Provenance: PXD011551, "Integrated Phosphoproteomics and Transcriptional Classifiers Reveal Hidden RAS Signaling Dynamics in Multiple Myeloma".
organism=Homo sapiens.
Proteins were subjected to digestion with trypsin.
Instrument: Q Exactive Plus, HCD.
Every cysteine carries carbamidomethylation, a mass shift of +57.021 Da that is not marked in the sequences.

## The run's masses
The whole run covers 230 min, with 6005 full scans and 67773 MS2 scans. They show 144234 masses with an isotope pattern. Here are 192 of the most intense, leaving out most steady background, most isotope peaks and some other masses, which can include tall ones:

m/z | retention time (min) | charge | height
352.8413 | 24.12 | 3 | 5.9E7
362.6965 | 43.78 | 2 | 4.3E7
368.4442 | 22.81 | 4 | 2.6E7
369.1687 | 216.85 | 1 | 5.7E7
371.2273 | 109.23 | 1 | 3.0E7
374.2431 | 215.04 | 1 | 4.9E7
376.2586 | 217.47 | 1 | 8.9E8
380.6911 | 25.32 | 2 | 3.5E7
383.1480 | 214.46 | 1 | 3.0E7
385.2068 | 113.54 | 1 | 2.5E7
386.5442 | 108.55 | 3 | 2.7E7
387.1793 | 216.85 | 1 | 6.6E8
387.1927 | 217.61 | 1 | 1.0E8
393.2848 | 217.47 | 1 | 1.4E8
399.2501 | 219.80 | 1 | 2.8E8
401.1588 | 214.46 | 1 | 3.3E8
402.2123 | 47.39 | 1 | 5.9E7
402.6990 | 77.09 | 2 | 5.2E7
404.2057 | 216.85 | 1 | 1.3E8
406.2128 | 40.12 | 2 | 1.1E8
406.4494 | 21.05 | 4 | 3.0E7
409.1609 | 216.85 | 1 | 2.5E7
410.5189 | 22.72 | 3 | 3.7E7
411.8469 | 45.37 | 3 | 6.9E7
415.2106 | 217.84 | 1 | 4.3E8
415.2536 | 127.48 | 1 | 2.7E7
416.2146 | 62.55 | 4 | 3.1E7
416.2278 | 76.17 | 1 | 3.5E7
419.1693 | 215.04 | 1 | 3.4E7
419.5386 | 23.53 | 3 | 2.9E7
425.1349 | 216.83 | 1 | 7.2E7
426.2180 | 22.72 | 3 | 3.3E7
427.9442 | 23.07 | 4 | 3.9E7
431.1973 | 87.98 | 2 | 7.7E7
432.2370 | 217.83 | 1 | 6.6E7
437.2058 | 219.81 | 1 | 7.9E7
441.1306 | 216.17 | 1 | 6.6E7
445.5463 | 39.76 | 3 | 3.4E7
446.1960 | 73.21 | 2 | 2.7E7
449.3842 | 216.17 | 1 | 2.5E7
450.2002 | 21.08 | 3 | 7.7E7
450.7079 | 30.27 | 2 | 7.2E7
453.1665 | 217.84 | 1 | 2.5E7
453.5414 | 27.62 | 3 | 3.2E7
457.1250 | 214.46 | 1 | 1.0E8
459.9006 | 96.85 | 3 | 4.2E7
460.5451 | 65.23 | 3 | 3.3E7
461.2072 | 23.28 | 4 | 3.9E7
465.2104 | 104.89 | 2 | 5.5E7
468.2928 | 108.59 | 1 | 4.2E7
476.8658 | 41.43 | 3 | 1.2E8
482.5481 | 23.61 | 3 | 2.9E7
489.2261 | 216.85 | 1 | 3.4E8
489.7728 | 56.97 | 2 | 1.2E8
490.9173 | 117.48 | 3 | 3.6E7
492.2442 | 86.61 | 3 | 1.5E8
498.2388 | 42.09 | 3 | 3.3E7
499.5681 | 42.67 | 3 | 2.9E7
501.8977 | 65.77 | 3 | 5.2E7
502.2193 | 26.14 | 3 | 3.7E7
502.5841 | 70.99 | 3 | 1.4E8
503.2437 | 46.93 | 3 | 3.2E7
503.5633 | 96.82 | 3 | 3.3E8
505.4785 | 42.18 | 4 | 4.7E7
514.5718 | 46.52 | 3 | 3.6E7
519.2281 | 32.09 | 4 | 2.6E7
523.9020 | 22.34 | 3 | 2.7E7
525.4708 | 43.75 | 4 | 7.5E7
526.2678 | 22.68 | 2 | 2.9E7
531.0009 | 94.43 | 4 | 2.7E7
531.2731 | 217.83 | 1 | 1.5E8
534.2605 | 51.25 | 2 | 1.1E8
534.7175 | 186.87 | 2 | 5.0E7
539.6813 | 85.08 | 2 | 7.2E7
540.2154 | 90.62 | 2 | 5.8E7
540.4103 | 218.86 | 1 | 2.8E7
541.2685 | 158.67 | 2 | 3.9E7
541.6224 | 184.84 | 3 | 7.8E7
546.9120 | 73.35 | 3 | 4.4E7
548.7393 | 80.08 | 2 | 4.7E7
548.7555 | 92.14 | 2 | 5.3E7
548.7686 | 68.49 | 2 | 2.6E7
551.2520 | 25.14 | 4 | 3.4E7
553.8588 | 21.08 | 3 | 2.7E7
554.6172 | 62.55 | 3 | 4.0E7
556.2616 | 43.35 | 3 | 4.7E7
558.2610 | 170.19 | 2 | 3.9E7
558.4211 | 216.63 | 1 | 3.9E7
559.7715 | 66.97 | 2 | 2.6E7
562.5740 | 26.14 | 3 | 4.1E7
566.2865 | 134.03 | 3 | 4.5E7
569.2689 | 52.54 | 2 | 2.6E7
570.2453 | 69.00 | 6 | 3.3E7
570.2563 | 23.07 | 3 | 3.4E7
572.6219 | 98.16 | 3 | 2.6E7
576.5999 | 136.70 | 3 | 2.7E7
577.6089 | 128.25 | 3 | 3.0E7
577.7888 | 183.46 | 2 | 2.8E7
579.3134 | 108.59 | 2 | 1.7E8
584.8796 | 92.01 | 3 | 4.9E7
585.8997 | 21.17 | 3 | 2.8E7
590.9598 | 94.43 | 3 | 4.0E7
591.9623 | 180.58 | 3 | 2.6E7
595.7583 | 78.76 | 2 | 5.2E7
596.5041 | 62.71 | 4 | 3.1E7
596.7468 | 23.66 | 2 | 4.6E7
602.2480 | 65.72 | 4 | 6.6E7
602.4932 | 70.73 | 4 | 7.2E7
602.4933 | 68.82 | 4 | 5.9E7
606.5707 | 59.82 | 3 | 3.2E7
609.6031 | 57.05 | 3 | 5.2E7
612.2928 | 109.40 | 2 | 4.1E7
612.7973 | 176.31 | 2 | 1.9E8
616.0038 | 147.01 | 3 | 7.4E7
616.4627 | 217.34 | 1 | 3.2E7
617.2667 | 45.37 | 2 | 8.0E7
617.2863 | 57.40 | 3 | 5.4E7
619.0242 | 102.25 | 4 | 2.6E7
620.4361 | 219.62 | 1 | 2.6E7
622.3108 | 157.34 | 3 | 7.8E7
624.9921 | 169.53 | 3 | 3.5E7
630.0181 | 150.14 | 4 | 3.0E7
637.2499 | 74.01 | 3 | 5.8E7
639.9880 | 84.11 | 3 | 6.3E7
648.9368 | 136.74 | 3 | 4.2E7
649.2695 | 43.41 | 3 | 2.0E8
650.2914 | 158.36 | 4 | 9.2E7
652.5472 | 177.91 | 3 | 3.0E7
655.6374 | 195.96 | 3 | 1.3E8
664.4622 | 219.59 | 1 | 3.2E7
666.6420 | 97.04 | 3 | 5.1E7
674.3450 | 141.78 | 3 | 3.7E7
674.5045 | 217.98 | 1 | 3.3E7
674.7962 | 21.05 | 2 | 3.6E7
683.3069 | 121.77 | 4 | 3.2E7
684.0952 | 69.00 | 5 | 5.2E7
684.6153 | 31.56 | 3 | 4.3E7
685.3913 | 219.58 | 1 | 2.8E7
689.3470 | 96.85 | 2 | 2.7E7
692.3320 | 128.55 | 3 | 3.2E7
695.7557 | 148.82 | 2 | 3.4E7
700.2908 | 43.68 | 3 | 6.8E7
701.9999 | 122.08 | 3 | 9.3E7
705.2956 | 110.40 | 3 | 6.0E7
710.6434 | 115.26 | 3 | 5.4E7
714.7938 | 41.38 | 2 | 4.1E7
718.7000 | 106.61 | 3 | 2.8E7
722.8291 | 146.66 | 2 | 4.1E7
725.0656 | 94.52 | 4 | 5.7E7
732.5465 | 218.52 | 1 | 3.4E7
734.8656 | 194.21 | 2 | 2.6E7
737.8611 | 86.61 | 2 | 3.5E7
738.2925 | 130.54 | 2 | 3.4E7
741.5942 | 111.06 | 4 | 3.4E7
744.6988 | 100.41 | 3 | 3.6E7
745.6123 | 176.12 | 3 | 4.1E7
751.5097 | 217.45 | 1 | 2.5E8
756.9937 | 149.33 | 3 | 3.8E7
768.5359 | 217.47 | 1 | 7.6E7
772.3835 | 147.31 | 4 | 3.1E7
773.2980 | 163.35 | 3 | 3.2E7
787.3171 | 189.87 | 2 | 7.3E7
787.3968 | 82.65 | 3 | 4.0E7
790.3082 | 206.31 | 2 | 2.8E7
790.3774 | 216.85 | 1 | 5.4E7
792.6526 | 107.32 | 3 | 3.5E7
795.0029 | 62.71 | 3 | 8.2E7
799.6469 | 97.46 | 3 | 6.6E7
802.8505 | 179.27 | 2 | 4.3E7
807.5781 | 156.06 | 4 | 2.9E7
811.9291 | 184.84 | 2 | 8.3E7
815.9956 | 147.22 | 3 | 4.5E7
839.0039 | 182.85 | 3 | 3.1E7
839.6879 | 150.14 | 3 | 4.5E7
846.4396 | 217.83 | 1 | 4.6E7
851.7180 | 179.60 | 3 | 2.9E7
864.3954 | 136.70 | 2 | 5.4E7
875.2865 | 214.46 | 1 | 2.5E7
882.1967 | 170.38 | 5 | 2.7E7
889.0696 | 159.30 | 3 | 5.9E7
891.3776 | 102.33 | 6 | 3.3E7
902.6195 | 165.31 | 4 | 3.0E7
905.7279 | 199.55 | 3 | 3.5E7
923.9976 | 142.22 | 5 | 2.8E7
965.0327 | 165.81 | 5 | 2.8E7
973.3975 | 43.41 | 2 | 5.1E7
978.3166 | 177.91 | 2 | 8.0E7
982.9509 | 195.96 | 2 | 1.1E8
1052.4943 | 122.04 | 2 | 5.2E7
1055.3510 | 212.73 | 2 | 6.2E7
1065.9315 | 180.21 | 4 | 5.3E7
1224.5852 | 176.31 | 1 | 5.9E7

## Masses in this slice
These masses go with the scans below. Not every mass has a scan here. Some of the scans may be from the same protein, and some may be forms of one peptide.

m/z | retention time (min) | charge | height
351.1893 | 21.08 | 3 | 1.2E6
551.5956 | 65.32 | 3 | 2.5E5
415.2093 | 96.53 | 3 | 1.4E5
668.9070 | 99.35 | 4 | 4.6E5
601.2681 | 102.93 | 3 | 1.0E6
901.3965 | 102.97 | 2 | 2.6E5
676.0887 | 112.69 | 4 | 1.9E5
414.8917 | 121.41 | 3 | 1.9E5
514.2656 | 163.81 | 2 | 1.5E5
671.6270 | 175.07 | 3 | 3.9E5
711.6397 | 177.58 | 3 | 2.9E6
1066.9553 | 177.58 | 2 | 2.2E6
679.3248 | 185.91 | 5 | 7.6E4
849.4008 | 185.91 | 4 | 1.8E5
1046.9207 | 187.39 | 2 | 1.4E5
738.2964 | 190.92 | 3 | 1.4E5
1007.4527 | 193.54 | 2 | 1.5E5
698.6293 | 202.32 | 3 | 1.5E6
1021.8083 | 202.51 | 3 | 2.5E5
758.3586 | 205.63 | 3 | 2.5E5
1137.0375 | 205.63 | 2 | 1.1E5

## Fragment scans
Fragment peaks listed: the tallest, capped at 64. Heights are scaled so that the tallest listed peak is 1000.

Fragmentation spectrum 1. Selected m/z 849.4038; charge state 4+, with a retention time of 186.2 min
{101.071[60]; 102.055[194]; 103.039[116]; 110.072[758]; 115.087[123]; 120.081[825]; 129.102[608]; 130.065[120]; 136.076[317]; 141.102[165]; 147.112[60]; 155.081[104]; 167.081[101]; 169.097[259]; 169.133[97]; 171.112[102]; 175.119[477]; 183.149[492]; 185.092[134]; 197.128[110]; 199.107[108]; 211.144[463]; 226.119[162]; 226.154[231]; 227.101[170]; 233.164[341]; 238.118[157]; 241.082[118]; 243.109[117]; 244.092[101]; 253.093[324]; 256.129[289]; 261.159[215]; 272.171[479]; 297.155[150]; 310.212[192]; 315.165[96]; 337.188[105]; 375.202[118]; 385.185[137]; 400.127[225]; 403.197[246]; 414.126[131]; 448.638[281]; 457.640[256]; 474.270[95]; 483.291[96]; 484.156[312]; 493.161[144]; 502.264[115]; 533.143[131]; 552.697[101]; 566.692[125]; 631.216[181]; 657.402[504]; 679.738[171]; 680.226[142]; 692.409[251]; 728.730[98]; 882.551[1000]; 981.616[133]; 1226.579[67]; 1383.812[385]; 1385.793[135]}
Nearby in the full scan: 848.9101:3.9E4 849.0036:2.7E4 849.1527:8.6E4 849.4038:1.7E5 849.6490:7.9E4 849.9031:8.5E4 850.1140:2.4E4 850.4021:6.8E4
Assignment: HDS[Phospho]SGS[Phospho]GHSAFEPLVANGVPASFVPKPGSLKR with an M+2 precursor
Posterior probability: 0.30
Could also be: HDS[Phospho]S[Phospho]GSGHSAFEPLVANGVPASFVPKPGSLKR with an M+2 precursor 0.25; HDSS[Phospho]GS[Phospho]GHSAFEPLVANGVPASFVPKPGSLKR with an M+2 precursor 0.20; HDS[Phospho]SGSGHS[Phospho]AFEPLVANGVPASFVPKPGSLKR with an M+2 precursor 0.05
The doubt is over which residue is modified.
Source protein: Nuclear envelope pore membrane protein POM 121 (POM121, Q96HA1), if the peptide is right
Marked peaks under the best match: 882.551 -> y(8), 120.081 -> imm F, 110.072 -> imm H, 657.402 -> y(6), 183.149 -> internal PL-28, 175.119 -> y(1), 211.144 -> internal PL, 1383.812 -> y(13), 253.093 -> b(2), 256.129 -> internal PAS, 169.097 -> internal PA, 457.640 -> b(9)-98^2, 692.409 -> y(13)^2, 403.197 -> internal PASF, 226.154 -> internal PK, 102.055 -> imm E, 310.212 -> internal PLV, 631.216 -> b(12)-98^2, 679.738 -> b(13)-98^2, 227.101 -> internal EP, 141.102 -> internal PA-28, 238.118 -> internal PAS-18, 493.161 -> b(10)-98^2, 981.616 -> y(9), 414.126 -> b(8)-98^2, 533.143 -> b(10)-18^2, 566.692 -> b(11)-98^2, 243.109 -> internal ANG, 502.264 -> internal PASFV, 197.128 -> internal VP, 199.107 -> internal EP-28, 155.081 -> internal PG, 171.112 -> internal VA, 728.730 -> b(13)^2, 169.133 -> internal VP-28, 483.291 -> internal PGSLK

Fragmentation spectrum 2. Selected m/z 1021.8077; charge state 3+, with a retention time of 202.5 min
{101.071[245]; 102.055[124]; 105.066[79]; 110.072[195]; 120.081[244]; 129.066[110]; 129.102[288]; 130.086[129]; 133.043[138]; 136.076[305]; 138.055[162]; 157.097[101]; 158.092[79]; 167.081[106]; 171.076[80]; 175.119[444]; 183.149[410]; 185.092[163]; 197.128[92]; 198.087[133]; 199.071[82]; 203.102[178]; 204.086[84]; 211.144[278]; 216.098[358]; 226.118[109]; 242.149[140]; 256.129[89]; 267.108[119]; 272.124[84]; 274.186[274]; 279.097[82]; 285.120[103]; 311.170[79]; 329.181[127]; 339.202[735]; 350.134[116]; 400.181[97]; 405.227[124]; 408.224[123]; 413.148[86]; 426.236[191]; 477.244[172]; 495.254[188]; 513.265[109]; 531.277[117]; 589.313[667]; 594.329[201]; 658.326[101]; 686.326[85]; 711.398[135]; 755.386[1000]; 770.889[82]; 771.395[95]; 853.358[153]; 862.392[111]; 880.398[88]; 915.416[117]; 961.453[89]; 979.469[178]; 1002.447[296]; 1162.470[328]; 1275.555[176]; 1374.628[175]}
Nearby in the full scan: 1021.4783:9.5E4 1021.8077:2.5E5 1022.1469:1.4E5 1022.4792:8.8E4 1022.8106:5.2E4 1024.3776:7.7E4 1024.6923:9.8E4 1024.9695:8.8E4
Assignment: TTSQLYDAVPIQSSVVLCSCPS[Phospho]PSMVR with an M+1 precursor
Posterior probability: 0.99
Source protein: 3-phosphoinositide-dependent protein kinase 1 (PDPK1, O15530)
Marked peaks: 755.386 -> y(7)-98, 339.202 -> internal PIQ, 589.313 -> y(5), 175.119 -> y(1), 183.149 -> internal PI-28, 216.098 -> internal SQ, 1162.470 -> y(10)-98, 136.076 -> imm Y, 1002.447 -> y(9)-98, 211.144 -> internal PI, 274.186 -> y(2), 101.071 -> imm Q, 426.236 -> internal PIQS, 203.102 -> b(2), 979.469 -> b(9), 1275.555 -> y(11)-98, 1374.628 -> y(12)-98, 185.092 -> b(2)-18, 853.358 -> y(7), 242.149 -> internal QL, 133.043 -> imm C(cam), 198.087 -> internal SQ-18, 329.181 -> internal SQL, 405.227 -> y(3), 915.416 -> y(8)-98, 531.277 -> b(5), 350.134 -> internal YDA, 862.392 -> b(8)-18, 513.265 -> b(5)-18, 658.326 -> y(6)-98, 400.181 -> b(4)-18, 197.128 -> internal VP, 961.453 -> b(9)-18, 880.398 -> b(8), 272.124 -> b(3)-18, 279.097 -> internal YD, 311.170 -> internal SQL-18, 158.092 -> y(1)-17

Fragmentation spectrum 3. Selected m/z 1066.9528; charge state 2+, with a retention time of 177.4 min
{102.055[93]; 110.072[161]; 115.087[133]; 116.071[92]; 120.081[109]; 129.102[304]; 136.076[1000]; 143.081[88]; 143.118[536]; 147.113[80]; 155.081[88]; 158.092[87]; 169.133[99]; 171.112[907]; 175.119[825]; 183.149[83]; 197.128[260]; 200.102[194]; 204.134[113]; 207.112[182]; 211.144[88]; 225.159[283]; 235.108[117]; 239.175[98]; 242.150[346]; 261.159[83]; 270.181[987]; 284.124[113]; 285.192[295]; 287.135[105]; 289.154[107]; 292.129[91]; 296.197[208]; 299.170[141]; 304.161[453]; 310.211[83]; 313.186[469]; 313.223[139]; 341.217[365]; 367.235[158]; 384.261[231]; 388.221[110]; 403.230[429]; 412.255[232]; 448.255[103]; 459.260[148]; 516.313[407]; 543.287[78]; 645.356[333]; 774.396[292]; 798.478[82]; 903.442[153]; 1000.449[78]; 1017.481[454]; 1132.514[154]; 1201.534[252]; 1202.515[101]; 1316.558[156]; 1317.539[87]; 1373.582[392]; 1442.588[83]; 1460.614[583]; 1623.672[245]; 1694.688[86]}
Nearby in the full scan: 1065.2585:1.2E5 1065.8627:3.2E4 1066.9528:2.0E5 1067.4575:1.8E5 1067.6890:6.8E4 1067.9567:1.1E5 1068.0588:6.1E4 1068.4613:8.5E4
Assignment: GLVAAYSGDS[Phospho]DNEEELVER
Posterior probability: 0.99
Source protein: RNA-binding protein 5 (RBM5, P52756)
Marked peaks: 136.076 -> imm Y, 270.181 -> b(3), 171.112 -> b(2), 175.119 -> y(1), 1460.614 -> y(13)-98, 143.118 -> a(2), 1017.481 -> y(8), 304.161 -> y(2), 403.230 -> y(3), 516.313 -> y(4), 1373.582 -> y(12)-98, 341.217 -> b(4), 242.150 -> internal VAA, 645.356 -> y(5), 774.396 -> y(6), 1201.534 -> y(10)-98, 1623.672 -> y(14)-98, 412.255 -> b(5), 384.261 -> a(5), 207.112 -> internal AY-28, 1316.558 -> y(11)-98, 1132.514 -> y(9), 903.442 -> y(7), 313.223 -> a(4), 115.087 -> internal AA-28, 235.108 -> internal AY, 287.135 -> y(2)-17, 102.055 -> imm E, 143.081 -> internal AA, 158.092 -> y(1)-17, 1000.449 -> y(8)-17

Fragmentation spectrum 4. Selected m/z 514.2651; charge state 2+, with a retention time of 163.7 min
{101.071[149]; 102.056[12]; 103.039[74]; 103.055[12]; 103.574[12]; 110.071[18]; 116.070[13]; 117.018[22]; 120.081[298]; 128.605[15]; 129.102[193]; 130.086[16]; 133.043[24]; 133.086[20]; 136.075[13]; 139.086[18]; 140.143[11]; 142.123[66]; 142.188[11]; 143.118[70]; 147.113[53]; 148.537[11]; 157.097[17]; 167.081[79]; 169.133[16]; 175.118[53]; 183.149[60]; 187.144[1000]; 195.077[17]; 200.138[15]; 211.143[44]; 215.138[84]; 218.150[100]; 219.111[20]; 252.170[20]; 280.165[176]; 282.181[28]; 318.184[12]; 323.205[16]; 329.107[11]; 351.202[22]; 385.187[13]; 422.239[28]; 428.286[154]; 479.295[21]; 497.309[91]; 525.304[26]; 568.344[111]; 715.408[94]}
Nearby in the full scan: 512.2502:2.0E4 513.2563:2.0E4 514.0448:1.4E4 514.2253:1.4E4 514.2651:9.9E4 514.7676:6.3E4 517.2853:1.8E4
Assignment: TLFAS[Phospho]PLAK
Posterior probability: 0.99
Source protein: Nuclear envelope pore membrane protein POM 121 (POM121, Q96HA1)
Marked peaks: 187.144 -> a(2), 120.081 -> imm F, 129.102 -> y(1)-18, 428.286 -> y(4), 568.344 -> y(6)-98, 218.150 -> y(2), 715.408 -> y(7)-98, 497.309 -> y(5)-98, 215.138 -> b(2), 183.149 -> internal PL-28, 147.113 -> y(1), 211.143 -> internal PL, 282.181 -> internal PLA, 219.111 -> internal FA, 130.086 -> y(1)-17, 200.138 -> y(2)-18

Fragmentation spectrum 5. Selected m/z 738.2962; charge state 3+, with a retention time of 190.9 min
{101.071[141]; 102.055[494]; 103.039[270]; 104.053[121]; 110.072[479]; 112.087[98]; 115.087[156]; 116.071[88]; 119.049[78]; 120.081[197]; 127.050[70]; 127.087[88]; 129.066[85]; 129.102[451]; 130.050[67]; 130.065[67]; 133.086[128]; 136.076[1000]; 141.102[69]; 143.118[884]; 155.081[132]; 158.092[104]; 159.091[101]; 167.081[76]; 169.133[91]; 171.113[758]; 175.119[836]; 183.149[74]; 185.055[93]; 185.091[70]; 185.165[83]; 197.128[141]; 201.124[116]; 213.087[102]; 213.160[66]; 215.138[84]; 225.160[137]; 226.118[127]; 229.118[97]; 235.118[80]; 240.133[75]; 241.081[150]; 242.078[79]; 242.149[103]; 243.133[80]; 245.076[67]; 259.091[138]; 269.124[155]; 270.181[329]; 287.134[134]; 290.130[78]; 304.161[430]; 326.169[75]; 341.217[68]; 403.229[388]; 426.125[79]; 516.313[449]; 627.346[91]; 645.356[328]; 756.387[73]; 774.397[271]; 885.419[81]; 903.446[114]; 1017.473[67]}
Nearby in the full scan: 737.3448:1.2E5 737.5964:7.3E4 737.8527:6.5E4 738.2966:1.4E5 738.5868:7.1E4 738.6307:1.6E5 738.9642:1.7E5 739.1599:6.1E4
Against scan 3, this peptide measures about 79.98 Da heavier. The peaks in common include scan 3's b(4), y(1), y(2), y(3), y(4), y(5), y(6) and y(7).
Assignment: GLVAAYS[Phospho]GDS[Phospho]DNEEELVER
Posterior probability: 0.70
Could also be: GLVAAY[Phospho]S[Phospho]GDSDNEEELVER 0.20; GLVAAY[Phospho]SGDS[Phospho]DNEEELVER 0.10
The doubt is over which residue is modified.
Source protein: RNA-binding protein 5 (RBM5, P52756)
Marked peaks under the best match: 136.076 -> imm Y, 143.118 -> a(2), 175.119 -> y(1), 171.113 -> b(2), 102.055 -> imm E, 516.313 -> y(4), 304.161 -> y(2), 403.229 -> y(3), 270.181 -> b(3), 645.356 -> y(5), 774.397 -> y(6), 241.081 -> internal EE-18, 259.091 -> internal EE, 287.134 -> y(2)-17, 201.124 -> internal VE-28, 903.446 -> y(7), 158.092 -> y(1)-17, 242.149 -> internal VAA, 112.087 -> imm R-17, 229.118 -> internal VE, 627.346 -> y(5)-18, 215.138 -> internal EL-28, 185.165 -> internal LV-28, 243.133 -> internal EL, 756.387 -> y(6)-18, 341.217 -> b(4), 213.160 -> internal LV

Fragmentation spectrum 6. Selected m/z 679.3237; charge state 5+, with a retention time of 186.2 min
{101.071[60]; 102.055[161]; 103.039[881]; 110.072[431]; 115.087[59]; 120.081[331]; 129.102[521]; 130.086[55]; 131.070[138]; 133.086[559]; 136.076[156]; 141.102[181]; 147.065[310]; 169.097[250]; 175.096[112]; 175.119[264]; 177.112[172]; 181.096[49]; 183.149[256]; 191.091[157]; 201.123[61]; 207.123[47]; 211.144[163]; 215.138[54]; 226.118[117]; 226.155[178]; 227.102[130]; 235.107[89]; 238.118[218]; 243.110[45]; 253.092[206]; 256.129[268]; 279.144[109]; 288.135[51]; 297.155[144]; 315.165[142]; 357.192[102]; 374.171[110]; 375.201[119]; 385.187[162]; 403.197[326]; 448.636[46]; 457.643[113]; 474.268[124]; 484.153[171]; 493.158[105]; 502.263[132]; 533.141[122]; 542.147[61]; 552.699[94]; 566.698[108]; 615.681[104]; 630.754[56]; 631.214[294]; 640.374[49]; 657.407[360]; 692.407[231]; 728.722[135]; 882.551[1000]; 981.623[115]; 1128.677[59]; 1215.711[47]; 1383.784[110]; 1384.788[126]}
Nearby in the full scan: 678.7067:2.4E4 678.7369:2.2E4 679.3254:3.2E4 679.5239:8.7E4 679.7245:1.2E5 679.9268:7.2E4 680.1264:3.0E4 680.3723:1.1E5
Assignment: HDS[Phospho]SGS[Phospho]GHSAFEPLVANGVPASFVPKPGSLKR
Posterior probability: 0.20
Could also be: HDS[Phospho]S[Phospho]GSGHSAFEPLVANGVPASFVPKPGSLKR 0.20; HDSS[Phospho]GS[Phospho]GHSAFEPLVANGVPASFVPKPGSLKR 0.15; HDS[Phospho]SGSGHS[Phospho]AFEPLVANGVPASFVPKPGSLKR 0.15
The doubt is over which residue is modified.
Source protein: Nuclear envelope pore membrane protein POM 121 (POM121, Q96HA1), if the peptide is right
Marked peaks under the best match: 882.551 -> y(8), 110.072 -> imm H, 657.407 -> y(6), 120.081 -> imm F, 403.197 -> internal PASF, 631.214 -> b(12)-98^2, 256.129 -> internal PAS, 175.119 -> y(1), 692.407 -> y(13)^2, 238.118 -> internal PAS-18, 253.092 -> b(2), 102.055 -> imm E, 728.722 -> b(13)^2, 502.263 -> internal PASFV, 1384.788 -> y(13) 13C, 533.141 -> b(10)-18^2, 981.623 -> y(9), 457.643 -> b(9)-98^2, 1383.784 -> y(13), 374.171 -> internal FEP, 566.698 -> b(11)-98^2, 493.158 -> b(10)-98^2, 615.681 -> b(11)^2, 542.147 -> b(10)^2, 1128.677 -> y(10), 640.374 -> y(6)-17, 1215.711 -> y(11), 243.110 -> internal ANG

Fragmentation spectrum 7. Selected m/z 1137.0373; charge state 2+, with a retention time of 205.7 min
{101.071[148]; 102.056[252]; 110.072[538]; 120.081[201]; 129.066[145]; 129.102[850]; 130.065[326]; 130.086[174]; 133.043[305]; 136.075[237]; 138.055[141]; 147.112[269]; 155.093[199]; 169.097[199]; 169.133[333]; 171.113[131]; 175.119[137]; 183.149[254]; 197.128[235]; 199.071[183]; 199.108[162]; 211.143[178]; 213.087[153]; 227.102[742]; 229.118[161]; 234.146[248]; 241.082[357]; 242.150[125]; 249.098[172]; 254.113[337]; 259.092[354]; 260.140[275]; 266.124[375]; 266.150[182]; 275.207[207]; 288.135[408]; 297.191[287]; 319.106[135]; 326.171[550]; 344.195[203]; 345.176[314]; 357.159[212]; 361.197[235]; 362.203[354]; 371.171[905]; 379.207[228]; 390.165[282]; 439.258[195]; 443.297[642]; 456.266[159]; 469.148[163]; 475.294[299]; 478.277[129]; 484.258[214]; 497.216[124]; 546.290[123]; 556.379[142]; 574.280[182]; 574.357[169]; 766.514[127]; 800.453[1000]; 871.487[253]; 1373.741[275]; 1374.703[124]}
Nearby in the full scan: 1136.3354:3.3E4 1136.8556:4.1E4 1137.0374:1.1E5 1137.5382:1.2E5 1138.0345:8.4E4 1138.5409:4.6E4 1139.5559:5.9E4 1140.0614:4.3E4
Assignment: TWT[Phospho]LCGTPEYLAPEVIQSK
Posterior probability: 0.90
Could also be: TWTLCGT[Phospho]PEYLAPEVIQSK 0.05
The doubt is over which residue is modified.
Source protein: cAMP-dependent protein kinase catalytic subunit PRKX (PRKX, P51817) (or a close relative)
Marked peaks under the best match: 800.453 -> y(7), 371.171 -> b(3)-98, 129.102 -> y(1)-18, 326.171 -> internal PEV, 288.135 -> b(2), 362.203 -> y(3), 345.176 -> y(3)-17, 133.043 -> imm C(cam), 475.294 -> y(4), 390.165 -> internal PEY, 260.140 -> a(2), 1373.741 -> y(12), 147.112 -> y(1), 871.487 -> y(8), 102.056 -> imm E, 234.146 -> y(2), 136.075 -> imm Y, 484.258 -> b(4)-98, 344.195 -> y(3)-18, 439.258 -> internal PEVI, 130.086 -> y(1)-17, 574.357 -> y(5), 469.148 -> b(3), 101.071 -> imm Q, 319.106 -> internal CGT

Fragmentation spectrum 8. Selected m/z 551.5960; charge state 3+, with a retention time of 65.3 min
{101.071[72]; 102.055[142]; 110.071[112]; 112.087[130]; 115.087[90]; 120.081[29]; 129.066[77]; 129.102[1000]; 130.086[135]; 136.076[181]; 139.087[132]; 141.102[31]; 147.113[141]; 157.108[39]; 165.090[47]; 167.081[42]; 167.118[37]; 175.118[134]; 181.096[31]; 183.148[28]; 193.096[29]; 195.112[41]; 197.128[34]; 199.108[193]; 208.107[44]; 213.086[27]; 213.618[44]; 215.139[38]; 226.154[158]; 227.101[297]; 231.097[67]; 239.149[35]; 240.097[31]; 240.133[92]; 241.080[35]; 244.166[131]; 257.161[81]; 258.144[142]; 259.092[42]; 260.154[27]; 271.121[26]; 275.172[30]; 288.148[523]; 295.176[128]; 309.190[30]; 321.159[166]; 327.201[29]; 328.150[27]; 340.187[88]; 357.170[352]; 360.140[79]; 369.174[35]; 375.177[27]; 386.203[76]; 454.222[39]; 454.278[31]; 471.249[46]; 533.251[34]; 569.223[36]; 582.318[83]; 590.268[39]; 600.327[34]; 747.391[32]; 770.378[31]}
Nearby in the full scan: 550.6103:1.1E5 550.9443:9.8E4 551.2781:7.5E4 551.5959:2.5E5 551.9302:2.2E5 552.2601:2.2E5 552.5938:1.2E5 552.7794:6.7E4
Assignment: RMS[Phospho]PKPELTEEQK
Posterior probability: 0.98
Source protein: Centrin-2 (CETN2, P41208)
Marked peaks: 129.102 -> y(1)-18, 288.148 -> b(2), 357.170 -> b(3)-98, 258.144 -> y(2)-17, 102.055 -> imm E, 147.113 -> y(1), 130.086 -> y(1)-17, 112.087 -> imm R-17, 340.187 -> b(6)-98^2, 582.318 -> b(5)-98, 257.161 -> y(2)-18, 360.140 -> internal TEE, 386.203 -> y(3)-18, 101.071 -> imm Q, 454.222 -> b(4)-98, 533.251 -> y(4), 747.391 -> y(6), 275.172 -> y(2), 260.154 -> a(2), 271.121 -> b(2)-17

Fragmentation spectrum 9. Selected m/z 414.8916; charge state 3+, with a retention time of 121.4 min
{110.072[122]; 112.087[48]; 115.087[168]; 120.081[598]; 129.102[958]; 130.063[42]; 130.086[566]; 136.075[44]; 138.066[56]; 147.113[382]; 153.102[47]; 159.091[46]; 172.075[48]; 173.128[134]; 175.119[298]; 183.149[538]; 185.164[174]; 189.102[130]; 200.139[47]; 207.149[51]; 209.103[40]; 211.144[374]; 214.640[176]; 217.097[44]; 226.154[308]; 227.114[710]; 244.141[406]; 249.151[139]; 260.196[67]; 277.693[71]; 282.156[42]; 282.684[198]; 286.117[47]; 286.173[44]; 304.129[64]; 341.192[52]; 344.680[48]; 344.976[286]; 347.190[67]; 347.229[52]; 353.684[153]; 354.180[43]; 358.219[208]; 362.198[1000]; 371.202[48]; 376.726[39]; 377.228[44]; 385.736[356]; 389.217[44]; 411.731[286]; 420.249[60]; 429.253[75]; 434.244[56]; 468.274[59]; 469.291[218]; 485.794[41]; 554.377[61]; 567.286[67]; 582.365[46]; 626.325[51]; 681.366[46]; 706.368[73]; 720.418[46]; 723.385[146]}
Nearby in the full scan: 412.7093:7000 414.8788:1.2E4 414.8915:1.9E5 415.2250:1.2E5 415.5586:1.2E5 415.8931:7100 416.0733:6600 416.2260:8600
Assignment: SRPKLS[Phospho]FSLK
Posterior probability: 0.98
Source protein: Arginine and glutamate-rich protein 1 (ARGLU1, Q9NWB6)
Marked peaks: 129.102 -> y(1)-18, 227.114 -> b(2)-17, 120.081 -> imm F, 130.086 -> y(1)-17, 244.141 -> b(2), 147.113 -> y(1), 469.291 -> b(4), 282.684 -> b(5)-18^2, 260.196 -> y(2), 347.229 -> y(3), 341.192 -> b(3), 112.087 -> imm R-17

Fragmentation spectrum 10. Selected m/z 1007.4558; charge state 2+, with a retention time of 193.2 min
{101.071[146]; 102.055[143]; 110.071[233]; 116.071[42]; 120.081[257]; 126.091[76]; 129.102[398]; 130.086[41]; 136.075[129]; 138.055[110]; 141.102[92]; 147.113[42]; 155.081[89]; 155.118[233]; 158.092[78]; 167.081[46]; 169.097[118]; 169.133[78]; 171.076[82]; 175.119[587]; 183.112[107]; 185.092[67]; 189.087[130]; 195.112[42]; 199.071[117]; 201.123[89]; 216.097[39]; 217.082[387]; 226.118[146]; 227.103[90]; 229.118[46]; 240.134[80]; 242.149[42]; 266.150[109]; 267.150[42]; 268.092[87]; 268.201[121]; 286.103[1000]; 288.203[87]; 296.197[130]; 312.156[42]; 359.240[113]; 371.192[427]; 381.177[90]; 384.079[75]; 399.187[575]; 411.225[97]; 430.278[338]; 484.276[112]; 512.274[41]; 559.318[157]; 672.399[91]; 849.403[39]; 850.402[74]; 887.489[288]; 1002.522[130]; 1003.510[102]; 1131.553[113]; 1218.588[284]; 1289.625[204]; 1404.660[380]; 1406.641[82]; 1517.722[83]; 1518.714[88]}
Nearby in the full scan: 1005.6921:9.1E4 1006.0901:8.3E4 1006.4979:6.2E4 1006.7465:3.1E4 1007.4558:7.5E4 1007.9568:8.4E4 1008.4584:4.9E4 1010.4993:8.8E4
Assignment: SES[Phospho]LIDASEDSQLEAAIR
Posterior probability: 0.90
Could also be: S[Phospho]ESLIDASEDSQLEAAIR 0.05
The doubt is over which residue is modified.
Source protein: UBX domain-containing protein 7 (UBXN7, O94888)
Marked peaks under the best match: 286.103 -> b(3)-98, 175.119 -> y(1), 399.187 -> b(4)-98, 371.192 -> internal QLE, 217.082 -> b(2), 1404.660 -> y(13), 430.278 -> y(4), 887.489 -> y(8), 1218.588 -> y(11), 1289.625 -> y(12), 559.318 -> y(5), 101.071 -> imm Q, 102.055 -> imm E, 189.087 -> a(2), 1002.522 -> y(9), 199.071 -> b(2)-18, 1131.553 -> y(10), 359.240 -> y(3), 672.399 -> y(6), 201.123 -> internal ID-28, 1518.714 -> y(14) 13C, 288.203 -> y(2), 1517.722 -> y(14), 158.092 -> y(1)-17, 384.079 -> b(3), 229.118 -> internal ID, 242.149 -> internal QL, 512.274 -> b(5)-98, 216.097 -> internal SQ

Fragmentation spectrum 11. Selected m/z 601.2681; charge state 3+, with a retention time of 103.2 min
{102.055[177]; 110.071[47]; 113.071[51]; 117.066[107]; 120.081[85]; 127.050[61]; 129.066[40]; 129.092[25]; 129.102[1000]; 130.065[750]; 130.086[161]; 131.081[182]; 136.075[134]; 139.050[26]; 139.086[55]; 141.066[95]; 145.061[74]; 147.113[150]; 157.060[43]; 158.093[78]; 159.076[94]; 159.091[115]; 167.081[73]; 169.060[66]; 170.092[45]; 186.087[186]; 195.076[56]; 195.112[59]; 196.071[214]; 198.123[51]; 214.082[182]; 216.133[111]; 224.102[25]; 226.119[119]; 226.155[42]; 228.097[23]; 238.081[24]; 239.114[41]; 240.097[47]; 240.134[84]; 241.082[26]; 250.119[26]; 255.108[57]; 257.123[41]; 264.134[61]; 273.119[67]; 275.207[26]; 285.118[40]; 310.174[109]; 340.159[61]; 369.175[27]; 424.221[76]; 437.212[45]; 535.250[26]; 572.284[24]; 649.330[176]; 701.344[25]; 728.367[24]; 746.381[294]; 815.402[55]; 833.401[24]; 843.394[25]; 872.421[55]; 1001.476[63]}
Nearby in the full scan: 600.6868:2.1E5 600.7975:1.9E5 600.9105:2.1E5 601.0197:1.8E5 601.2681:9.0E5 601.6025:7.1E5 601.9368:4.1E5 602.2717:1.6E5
Assignment: GSSANASKWS[Phospho]PPQNYK
Posterior probability: 0.95
Source protein: Abscission/NoCut checkpoint regulator (ZFYVE19, Q96K21)
Marked peaks: 129.102 -> y(1)-18, 746.381 -> y(6), 214.082 -> b(3)-18, 649.330 -> y(5), 130.086 -> y(1)-17, 147.113 -> y(1), 136.075 -> imm Y, 159.091 -> imm W, 310.174 -> y(2), 117.066 -> a(2), 424.221 -> y(3), 145.061 -> b(2), 273.119 -> internal SAN, 1001.476 -> y(8)-98, 127.050 -> b(2)-18, 340.159 -> internal PQN, 255.108 -> internal SAN-18, 815.402 -> y(7)-98, 437.212 -> internal PPQN, 257.123 -> internal ANA, 285.118 -> b(4)-18, 535.250 -> y(4)-17, 701.344 -> y(12)-98^2

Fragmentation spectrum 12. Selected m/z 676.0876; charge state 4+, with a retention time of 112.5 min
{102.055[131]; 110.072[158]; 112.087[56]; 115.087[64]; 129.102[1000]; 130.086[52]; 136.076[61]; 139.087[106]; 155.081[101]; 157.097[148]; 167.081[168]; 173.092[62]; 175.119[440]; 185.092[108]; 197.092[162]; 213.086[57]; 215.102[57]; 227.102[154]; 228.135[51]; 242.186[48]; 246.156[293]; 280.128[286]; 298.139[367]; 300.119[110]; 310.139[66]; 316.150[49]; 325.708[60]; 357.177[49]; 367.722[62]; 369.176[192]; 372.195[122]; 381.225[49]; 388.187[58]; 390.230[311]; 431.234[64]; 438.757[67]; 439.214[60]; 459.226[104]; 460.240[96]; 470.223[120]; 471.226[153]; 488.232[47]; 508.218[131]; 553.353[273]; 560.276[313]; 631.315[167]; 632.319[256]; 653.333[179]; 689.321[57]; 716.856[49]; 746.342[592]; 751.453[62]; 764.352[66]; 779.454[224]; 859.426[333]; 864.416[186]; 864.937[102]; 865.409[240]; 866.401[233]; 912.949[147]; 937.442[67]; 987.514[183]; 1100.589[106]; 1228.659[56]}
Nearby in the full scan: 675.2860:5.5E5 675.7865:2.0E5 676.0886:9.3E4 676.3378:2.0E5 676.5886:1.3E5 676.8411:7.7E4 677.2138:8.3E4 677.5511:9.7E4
Assignment: unassigned

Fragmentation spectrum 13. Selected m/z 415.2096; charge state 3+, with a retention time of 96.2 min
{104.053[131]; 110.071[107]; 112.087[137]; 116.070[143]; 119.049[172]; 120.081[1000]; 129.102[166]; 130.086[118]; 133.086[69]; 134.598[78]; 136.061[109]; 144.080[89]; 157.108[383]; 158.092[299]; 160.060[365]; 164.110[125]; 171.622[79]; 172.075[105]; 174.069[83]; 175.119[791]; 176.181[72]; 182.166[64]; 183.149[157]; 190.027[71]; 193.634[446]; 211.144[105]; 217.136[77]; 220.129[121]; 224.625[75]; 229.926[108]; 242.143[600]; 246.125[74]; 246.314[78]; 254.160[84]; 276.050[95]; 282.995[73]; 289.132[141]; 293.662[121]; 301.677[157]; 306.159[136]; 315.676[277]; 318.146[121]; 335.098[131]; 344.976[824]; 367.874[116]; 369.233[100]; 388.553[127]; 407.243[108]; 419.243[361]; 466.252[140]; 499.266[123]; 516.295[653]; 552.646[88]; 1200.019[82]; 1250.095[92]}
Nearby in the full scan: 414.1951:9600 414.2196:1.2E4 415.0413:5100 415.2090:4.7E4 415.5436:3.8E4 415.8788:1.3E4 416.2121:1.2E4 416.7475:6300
Assignment: RRTS[Phospho]FPLMR
Posterior probability: 0.70
Could also be: RRT[Phospho]SFPLMR 0.30
The doubt is over which residue is modified.
Source protein: SUN domain-containing ossification factor (SUCO, Q9UBS9)
Marked peaks under the best match: 120.081 -> imm F, 175.119 -> y(1), 516.295 -> y(4), 242.143 -> b(4)-98^2, 157.108 -> b(2)^2, 419.243 -> y(3), 158.092 -> y(1)-17, 315.676 -> b(5)-98^2, 183.149 -> internal PL-28, 289.132 -> y(2)-17, 112.087 -> imm R-17, 306.159 -> y(2), 104.053 -> imm M, 499.266 -> y(4)-17, 211.144 -> internal PL

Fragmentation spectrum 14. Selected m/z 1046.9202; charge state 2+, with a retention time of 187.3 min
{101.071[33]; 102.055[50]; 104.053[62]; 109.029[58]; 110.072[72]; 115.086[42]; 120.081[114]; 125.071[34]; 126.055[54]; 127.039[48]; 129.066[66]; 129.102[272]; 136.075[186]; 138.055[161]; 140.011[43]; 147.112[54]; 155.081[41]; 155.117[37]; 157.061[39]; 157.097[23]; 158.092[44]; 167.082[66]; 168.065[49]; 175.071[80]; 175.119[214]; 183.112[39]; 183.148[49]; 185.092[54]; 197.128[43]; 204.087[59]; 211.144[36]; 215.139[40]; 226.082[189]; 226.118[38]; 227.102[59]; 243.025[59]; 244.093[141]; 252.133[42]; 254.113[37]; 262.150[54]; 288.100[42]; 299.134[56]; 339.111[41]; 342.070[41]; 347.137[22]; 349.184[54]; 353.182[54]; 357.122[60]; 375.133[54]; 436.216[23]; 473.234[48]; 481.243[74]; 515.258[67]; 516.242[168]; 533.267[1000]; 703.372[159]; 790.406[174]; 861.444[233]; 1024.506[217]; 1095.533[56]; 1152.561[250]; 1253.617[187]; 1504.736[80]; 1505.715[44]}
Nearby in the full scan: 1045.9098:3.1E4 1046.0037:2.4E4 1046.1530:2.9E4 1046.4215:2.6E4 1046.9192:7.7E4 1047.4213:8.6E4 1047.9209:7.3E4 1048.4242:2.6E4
Assignment: SSS[Phospho]MSS[Phospho]LTGAYASGIPSSSR
Posterior probability: 0.40
Could also be: SSS[Phospho]MS[Phospho]SLTGAYASGIPSSSR 0.35; SSSMS[Phospho]S[Phospho]LTGAYASGIPSSSR 0.05; SS[Phospho]SMSS[Phospho]LTGAYASGIPSSSR 0.05
The doubt is over which residue is modified.
Source protein: Nuclear envelope pore membrane protein POM 121 (POM121, Q96HA1)
Marked peaks under the best match: 533.267 -> y(5), 1152.561 -> y(12), 861.444 -> y(9), 1024.506 -> y(10), 175.119 -> y(1), 1253.617 -> y(13), 136.075 -> imm Y, 790.406 -> y(8), 516.242 -> y(5)-17, 703.372 -> y(7), 244.093 -> b(3)-98, 175.071 -> b(2), 515.258 -> y(5)-18, 167.082 -> internal PS-18, 129.066 -> internal GA, 104.053 -> imm M, 1095.533 -> y(11), 185.092 -> internal PS, 349.184 -> y(3), 262.150 -> y(2), 375.133 -> b(4)-98, 183.148 -> internal IP-28, 158.092 -> y(1)-17, 197.128 -> internal LT-18, 342.070 -> b(3), 215.139 -> internal LT, 157.061 -> b(2)-18, 211.144 -> internal IP, 101.071 -> internal GA-28, 436.216 -> y(4), 157.097 -> internal PS-28

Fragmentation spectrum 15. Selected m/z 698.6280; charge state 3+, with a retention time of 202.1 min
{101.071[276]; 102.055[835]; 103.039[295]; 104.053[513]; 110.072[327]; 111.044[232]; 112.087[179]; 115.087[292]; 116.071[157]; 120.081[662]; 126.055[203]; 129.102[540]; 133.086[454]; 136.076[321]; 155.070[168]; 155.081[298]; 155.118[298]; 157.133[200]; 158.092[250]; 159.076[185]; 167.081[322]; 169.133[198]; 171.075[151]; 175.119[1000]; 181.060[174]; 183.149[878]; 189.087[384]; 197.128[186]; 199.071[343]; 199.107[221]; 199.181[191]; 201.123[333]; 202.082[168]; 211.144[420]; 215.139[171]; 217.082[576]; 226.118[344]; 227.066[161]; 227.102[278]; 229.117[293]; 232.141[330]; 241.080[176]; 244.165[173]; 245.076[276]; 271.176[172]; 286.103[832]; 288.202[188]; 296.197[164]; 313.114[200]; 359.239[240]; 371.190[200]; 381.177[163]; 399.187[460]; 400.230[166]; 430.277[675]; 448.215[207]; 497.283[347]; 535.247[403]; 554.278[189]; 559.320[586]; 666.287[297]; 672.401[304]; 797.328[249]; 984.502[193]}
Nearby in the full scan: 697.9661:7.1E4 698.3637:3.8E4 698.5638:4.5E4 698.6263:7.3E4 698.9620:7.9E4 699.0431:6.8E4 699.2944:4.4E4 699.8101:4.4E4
Against scan 10, this peptide measures about 79.97 Da heavier. The peaks in common include scan 10's b(2), y(1), y(2), y(3), y(4), y(5) and y(6).
Assignment: SES[Phospho]LIDASEDS[Phospho]QLEAAIR
Posterior probability: 0.55
Could also be: SESLIDAS[Phospho]EDS[Phospho]QLEAAIR 0.35; SES[Phospho]LIDAS[Phospho]EDSQLEAAIR 0.05
The doubt is over which residue is modified.
Source protein: UBX domain-containing protein 7 (UBXN7, O94888)
Marked peaks under the best match: 175.119 -> y(1), 102.055 -> imm E, 286.103 -> b(3)-98, 430.277 -> y(4), 559.320 -> y(5), 217.082 -> b(2), 399.187 -> b(4)-98, 189.087 -> a(2), 199.071 -> b(2)-18, 672.401 -> y(6), 101.071 -> imm Q, 158.092 -> y(1)-17, 359.239 -> y(3), 371.190 -> internal QLE, 984.502 -> y(9)-98, 288.202 -> y(2), 112.087 -> imm R-17, 271.176 -> y(2)-17

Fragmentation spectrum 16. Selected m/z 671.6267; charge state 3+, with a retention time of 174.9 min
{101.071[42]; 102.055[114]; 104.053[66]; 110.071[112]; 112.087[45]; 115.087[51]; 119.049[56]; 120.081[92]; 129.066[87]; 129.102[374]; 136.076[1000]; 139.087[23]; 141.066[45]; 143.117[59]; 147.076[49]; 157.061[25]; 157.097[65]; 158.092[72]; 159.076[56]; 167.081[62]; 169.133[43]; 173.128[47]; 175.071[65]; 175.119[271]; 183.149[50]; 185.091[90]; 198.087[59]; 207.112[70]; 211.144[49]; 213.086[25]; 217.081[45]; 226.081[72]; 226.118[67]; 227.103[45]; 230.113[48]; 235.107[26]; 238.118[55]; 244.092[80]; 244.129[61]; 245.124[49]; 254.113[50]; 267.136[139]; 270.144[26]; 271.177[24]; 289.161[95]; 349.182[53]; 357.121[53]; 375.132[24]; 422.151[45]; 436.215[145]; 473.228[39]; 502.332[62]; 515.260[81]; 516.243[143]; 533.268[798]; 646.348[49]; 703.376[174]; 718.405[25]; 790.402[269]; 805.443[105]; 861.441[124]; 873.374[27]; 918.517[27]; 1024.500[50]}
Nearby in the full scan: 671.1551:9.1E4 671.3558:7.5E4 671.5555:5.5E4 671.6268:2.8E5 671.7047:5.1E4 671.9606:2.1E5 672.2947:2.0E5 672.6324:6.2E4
Assignment: SSSMSS[Phospho]LTGAYASGIPSSSR
Posterior probability: 0.30
Could also be: SSS[Phospho]MSSLTGAYASGIPSSSR 0.25; SSSMS[Phospho]SLTGAYASGIPSSSR 0.20; SSSMSSLT[Phospho]GAYASGIPSSSR 0.15
The doubt is over which residue is modified.
Source protein: Nuclear envelope pore membrane protein POM 121 (POM121, Q96HA1)
Marked peaks under the best match: 136.076 -> imm Y, 533.268 -> y(5), 175.119 -> y(1), 790.402 -> y(8), 703.376 -> y(7), 436.215 -> y(4), 516.243 -> y(5)-17, 267.136 -> y(5)^2, 861.441 -> y(9), 185.091 -> internal PS, 129.066 -> internal GA, 515.260 -> y(5)-18, 244.092 -> b(3)-18, 158.092 -> y(1)-17, 207.112 -> internal AY-28, 104.053 -> imm M, 157.097 -> internal PS-28, 175.071 -> b(2), 167.081 -> internal PS-18, 159.076 -> internal TG, 349.182 -> y(3), 1024.500 -> y(10), 183.149 -> internal IP-28, 646.348 -> y(6), 147.076 -> a(2), 211.144 -> internal IP, 245.124 -> y(2)-17, 230.113 -> internal TGA, 141.066 -> internal TG-18, 112.087 -> imm R-17, 101.071 -> internal GA-28, 235.107 -> internal AY, 157.061 -> b(2)-18, 375.132 -> b(4)-18

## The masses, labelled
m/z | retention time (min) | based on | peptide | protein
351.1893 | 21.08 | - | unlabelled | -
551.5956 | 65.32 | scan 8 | RMS[Phospho]PKPELTEEQK | CETN2
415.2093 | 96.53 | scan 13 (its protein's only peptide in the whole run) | RRTS[Phospho]FPLMR (site uncertain) | SUCO (rests on one peptide)
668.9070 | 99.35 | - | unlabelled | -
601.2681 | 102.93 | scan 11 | GSSANASKWS[Phospho]PPQNYK | ZFYVE19
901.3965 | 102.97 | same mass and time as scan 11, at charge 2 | GSSANASKWS[Phospho]PPQNYK | ZFYVE19
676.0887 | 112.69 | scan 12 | unlabelled | -
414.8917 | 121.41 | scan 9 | SRPKLS[Phospho]FSLK | ARGLU1
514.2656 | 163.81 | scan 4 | TLFAS[Phospho]PLAK | POM121
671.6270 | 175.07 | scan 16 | SSSMSS[Phospho]LTGAYASGIPSSSR (site uncertain) | POM121
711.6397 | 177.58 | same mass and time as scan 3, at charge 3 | GLVAAYSGDS[Phospho]DNEEELVER | RBM5
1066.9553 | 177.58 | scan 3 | GLVAAYSGDS[Phospho]DNEEELVER | RBM5
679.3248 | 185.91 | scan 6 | HDS[Phospho]SGS[Phospho]GHSAFEPLVANGVPASFVPKPGSLKR (only a guess) | POM121, if the peptide is right
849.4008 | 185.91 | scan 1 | HDS[Phospho]SGS[Phospho]GHSAFEPLVANGVPASFVPKPGSLKR with an M+2 precursor (only a guess) | POM121, if the peptide is right
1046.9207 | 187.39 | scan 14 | SSS[Phospho]MSS[Phospho]LTGAYASGIPSSSR (site uncertain) | POM121
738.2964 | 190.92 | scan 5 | GLVAAYS[Phospho]GDS[Phospho]DNEEELVER (site uncertain) | RBM5
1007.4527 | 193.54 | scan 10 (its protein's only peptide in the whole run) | SES[Phospho]LIDASEDSQLEAAIR (site uncertain) | UBXN7 (rests on one peptide)
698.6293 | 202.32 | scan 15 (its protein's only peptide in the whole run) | SES[Phospho]LIDASEDS[Phospho]QLEAAIR (site uncertain) | UBXN7 (rests on one peptide)
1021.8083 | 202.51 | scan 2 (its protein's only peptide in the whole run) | TTSQLYDAVPIQSSVVLCSCPS[Phospho]PSMVR with an M+1 precursor | PDPK1 (rests on one peptide)
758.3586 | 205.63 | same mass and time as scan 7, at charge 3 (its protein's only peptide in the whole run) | TWT[Phospho]LCGTPEYLAPEVIQSK (site uncertain) | PRKX (or a close relative) (rests on one peptide)
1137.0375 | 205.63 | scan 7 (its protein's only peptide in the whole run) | TWT[Phospho]LCGTPEYLAPEVIQSK (site uncertain) | PRKX (or a close relative) (rests on one peptide)

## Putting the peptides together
- Scans 4, 14 and 16: 2 peptides of Nuclear envelope pore membrane protein POM 121 (POM121, Q96HA1). These scans cover residues 104-112 and 391-410 of its 1249 residues. Scans 1 and 6 may belong here too.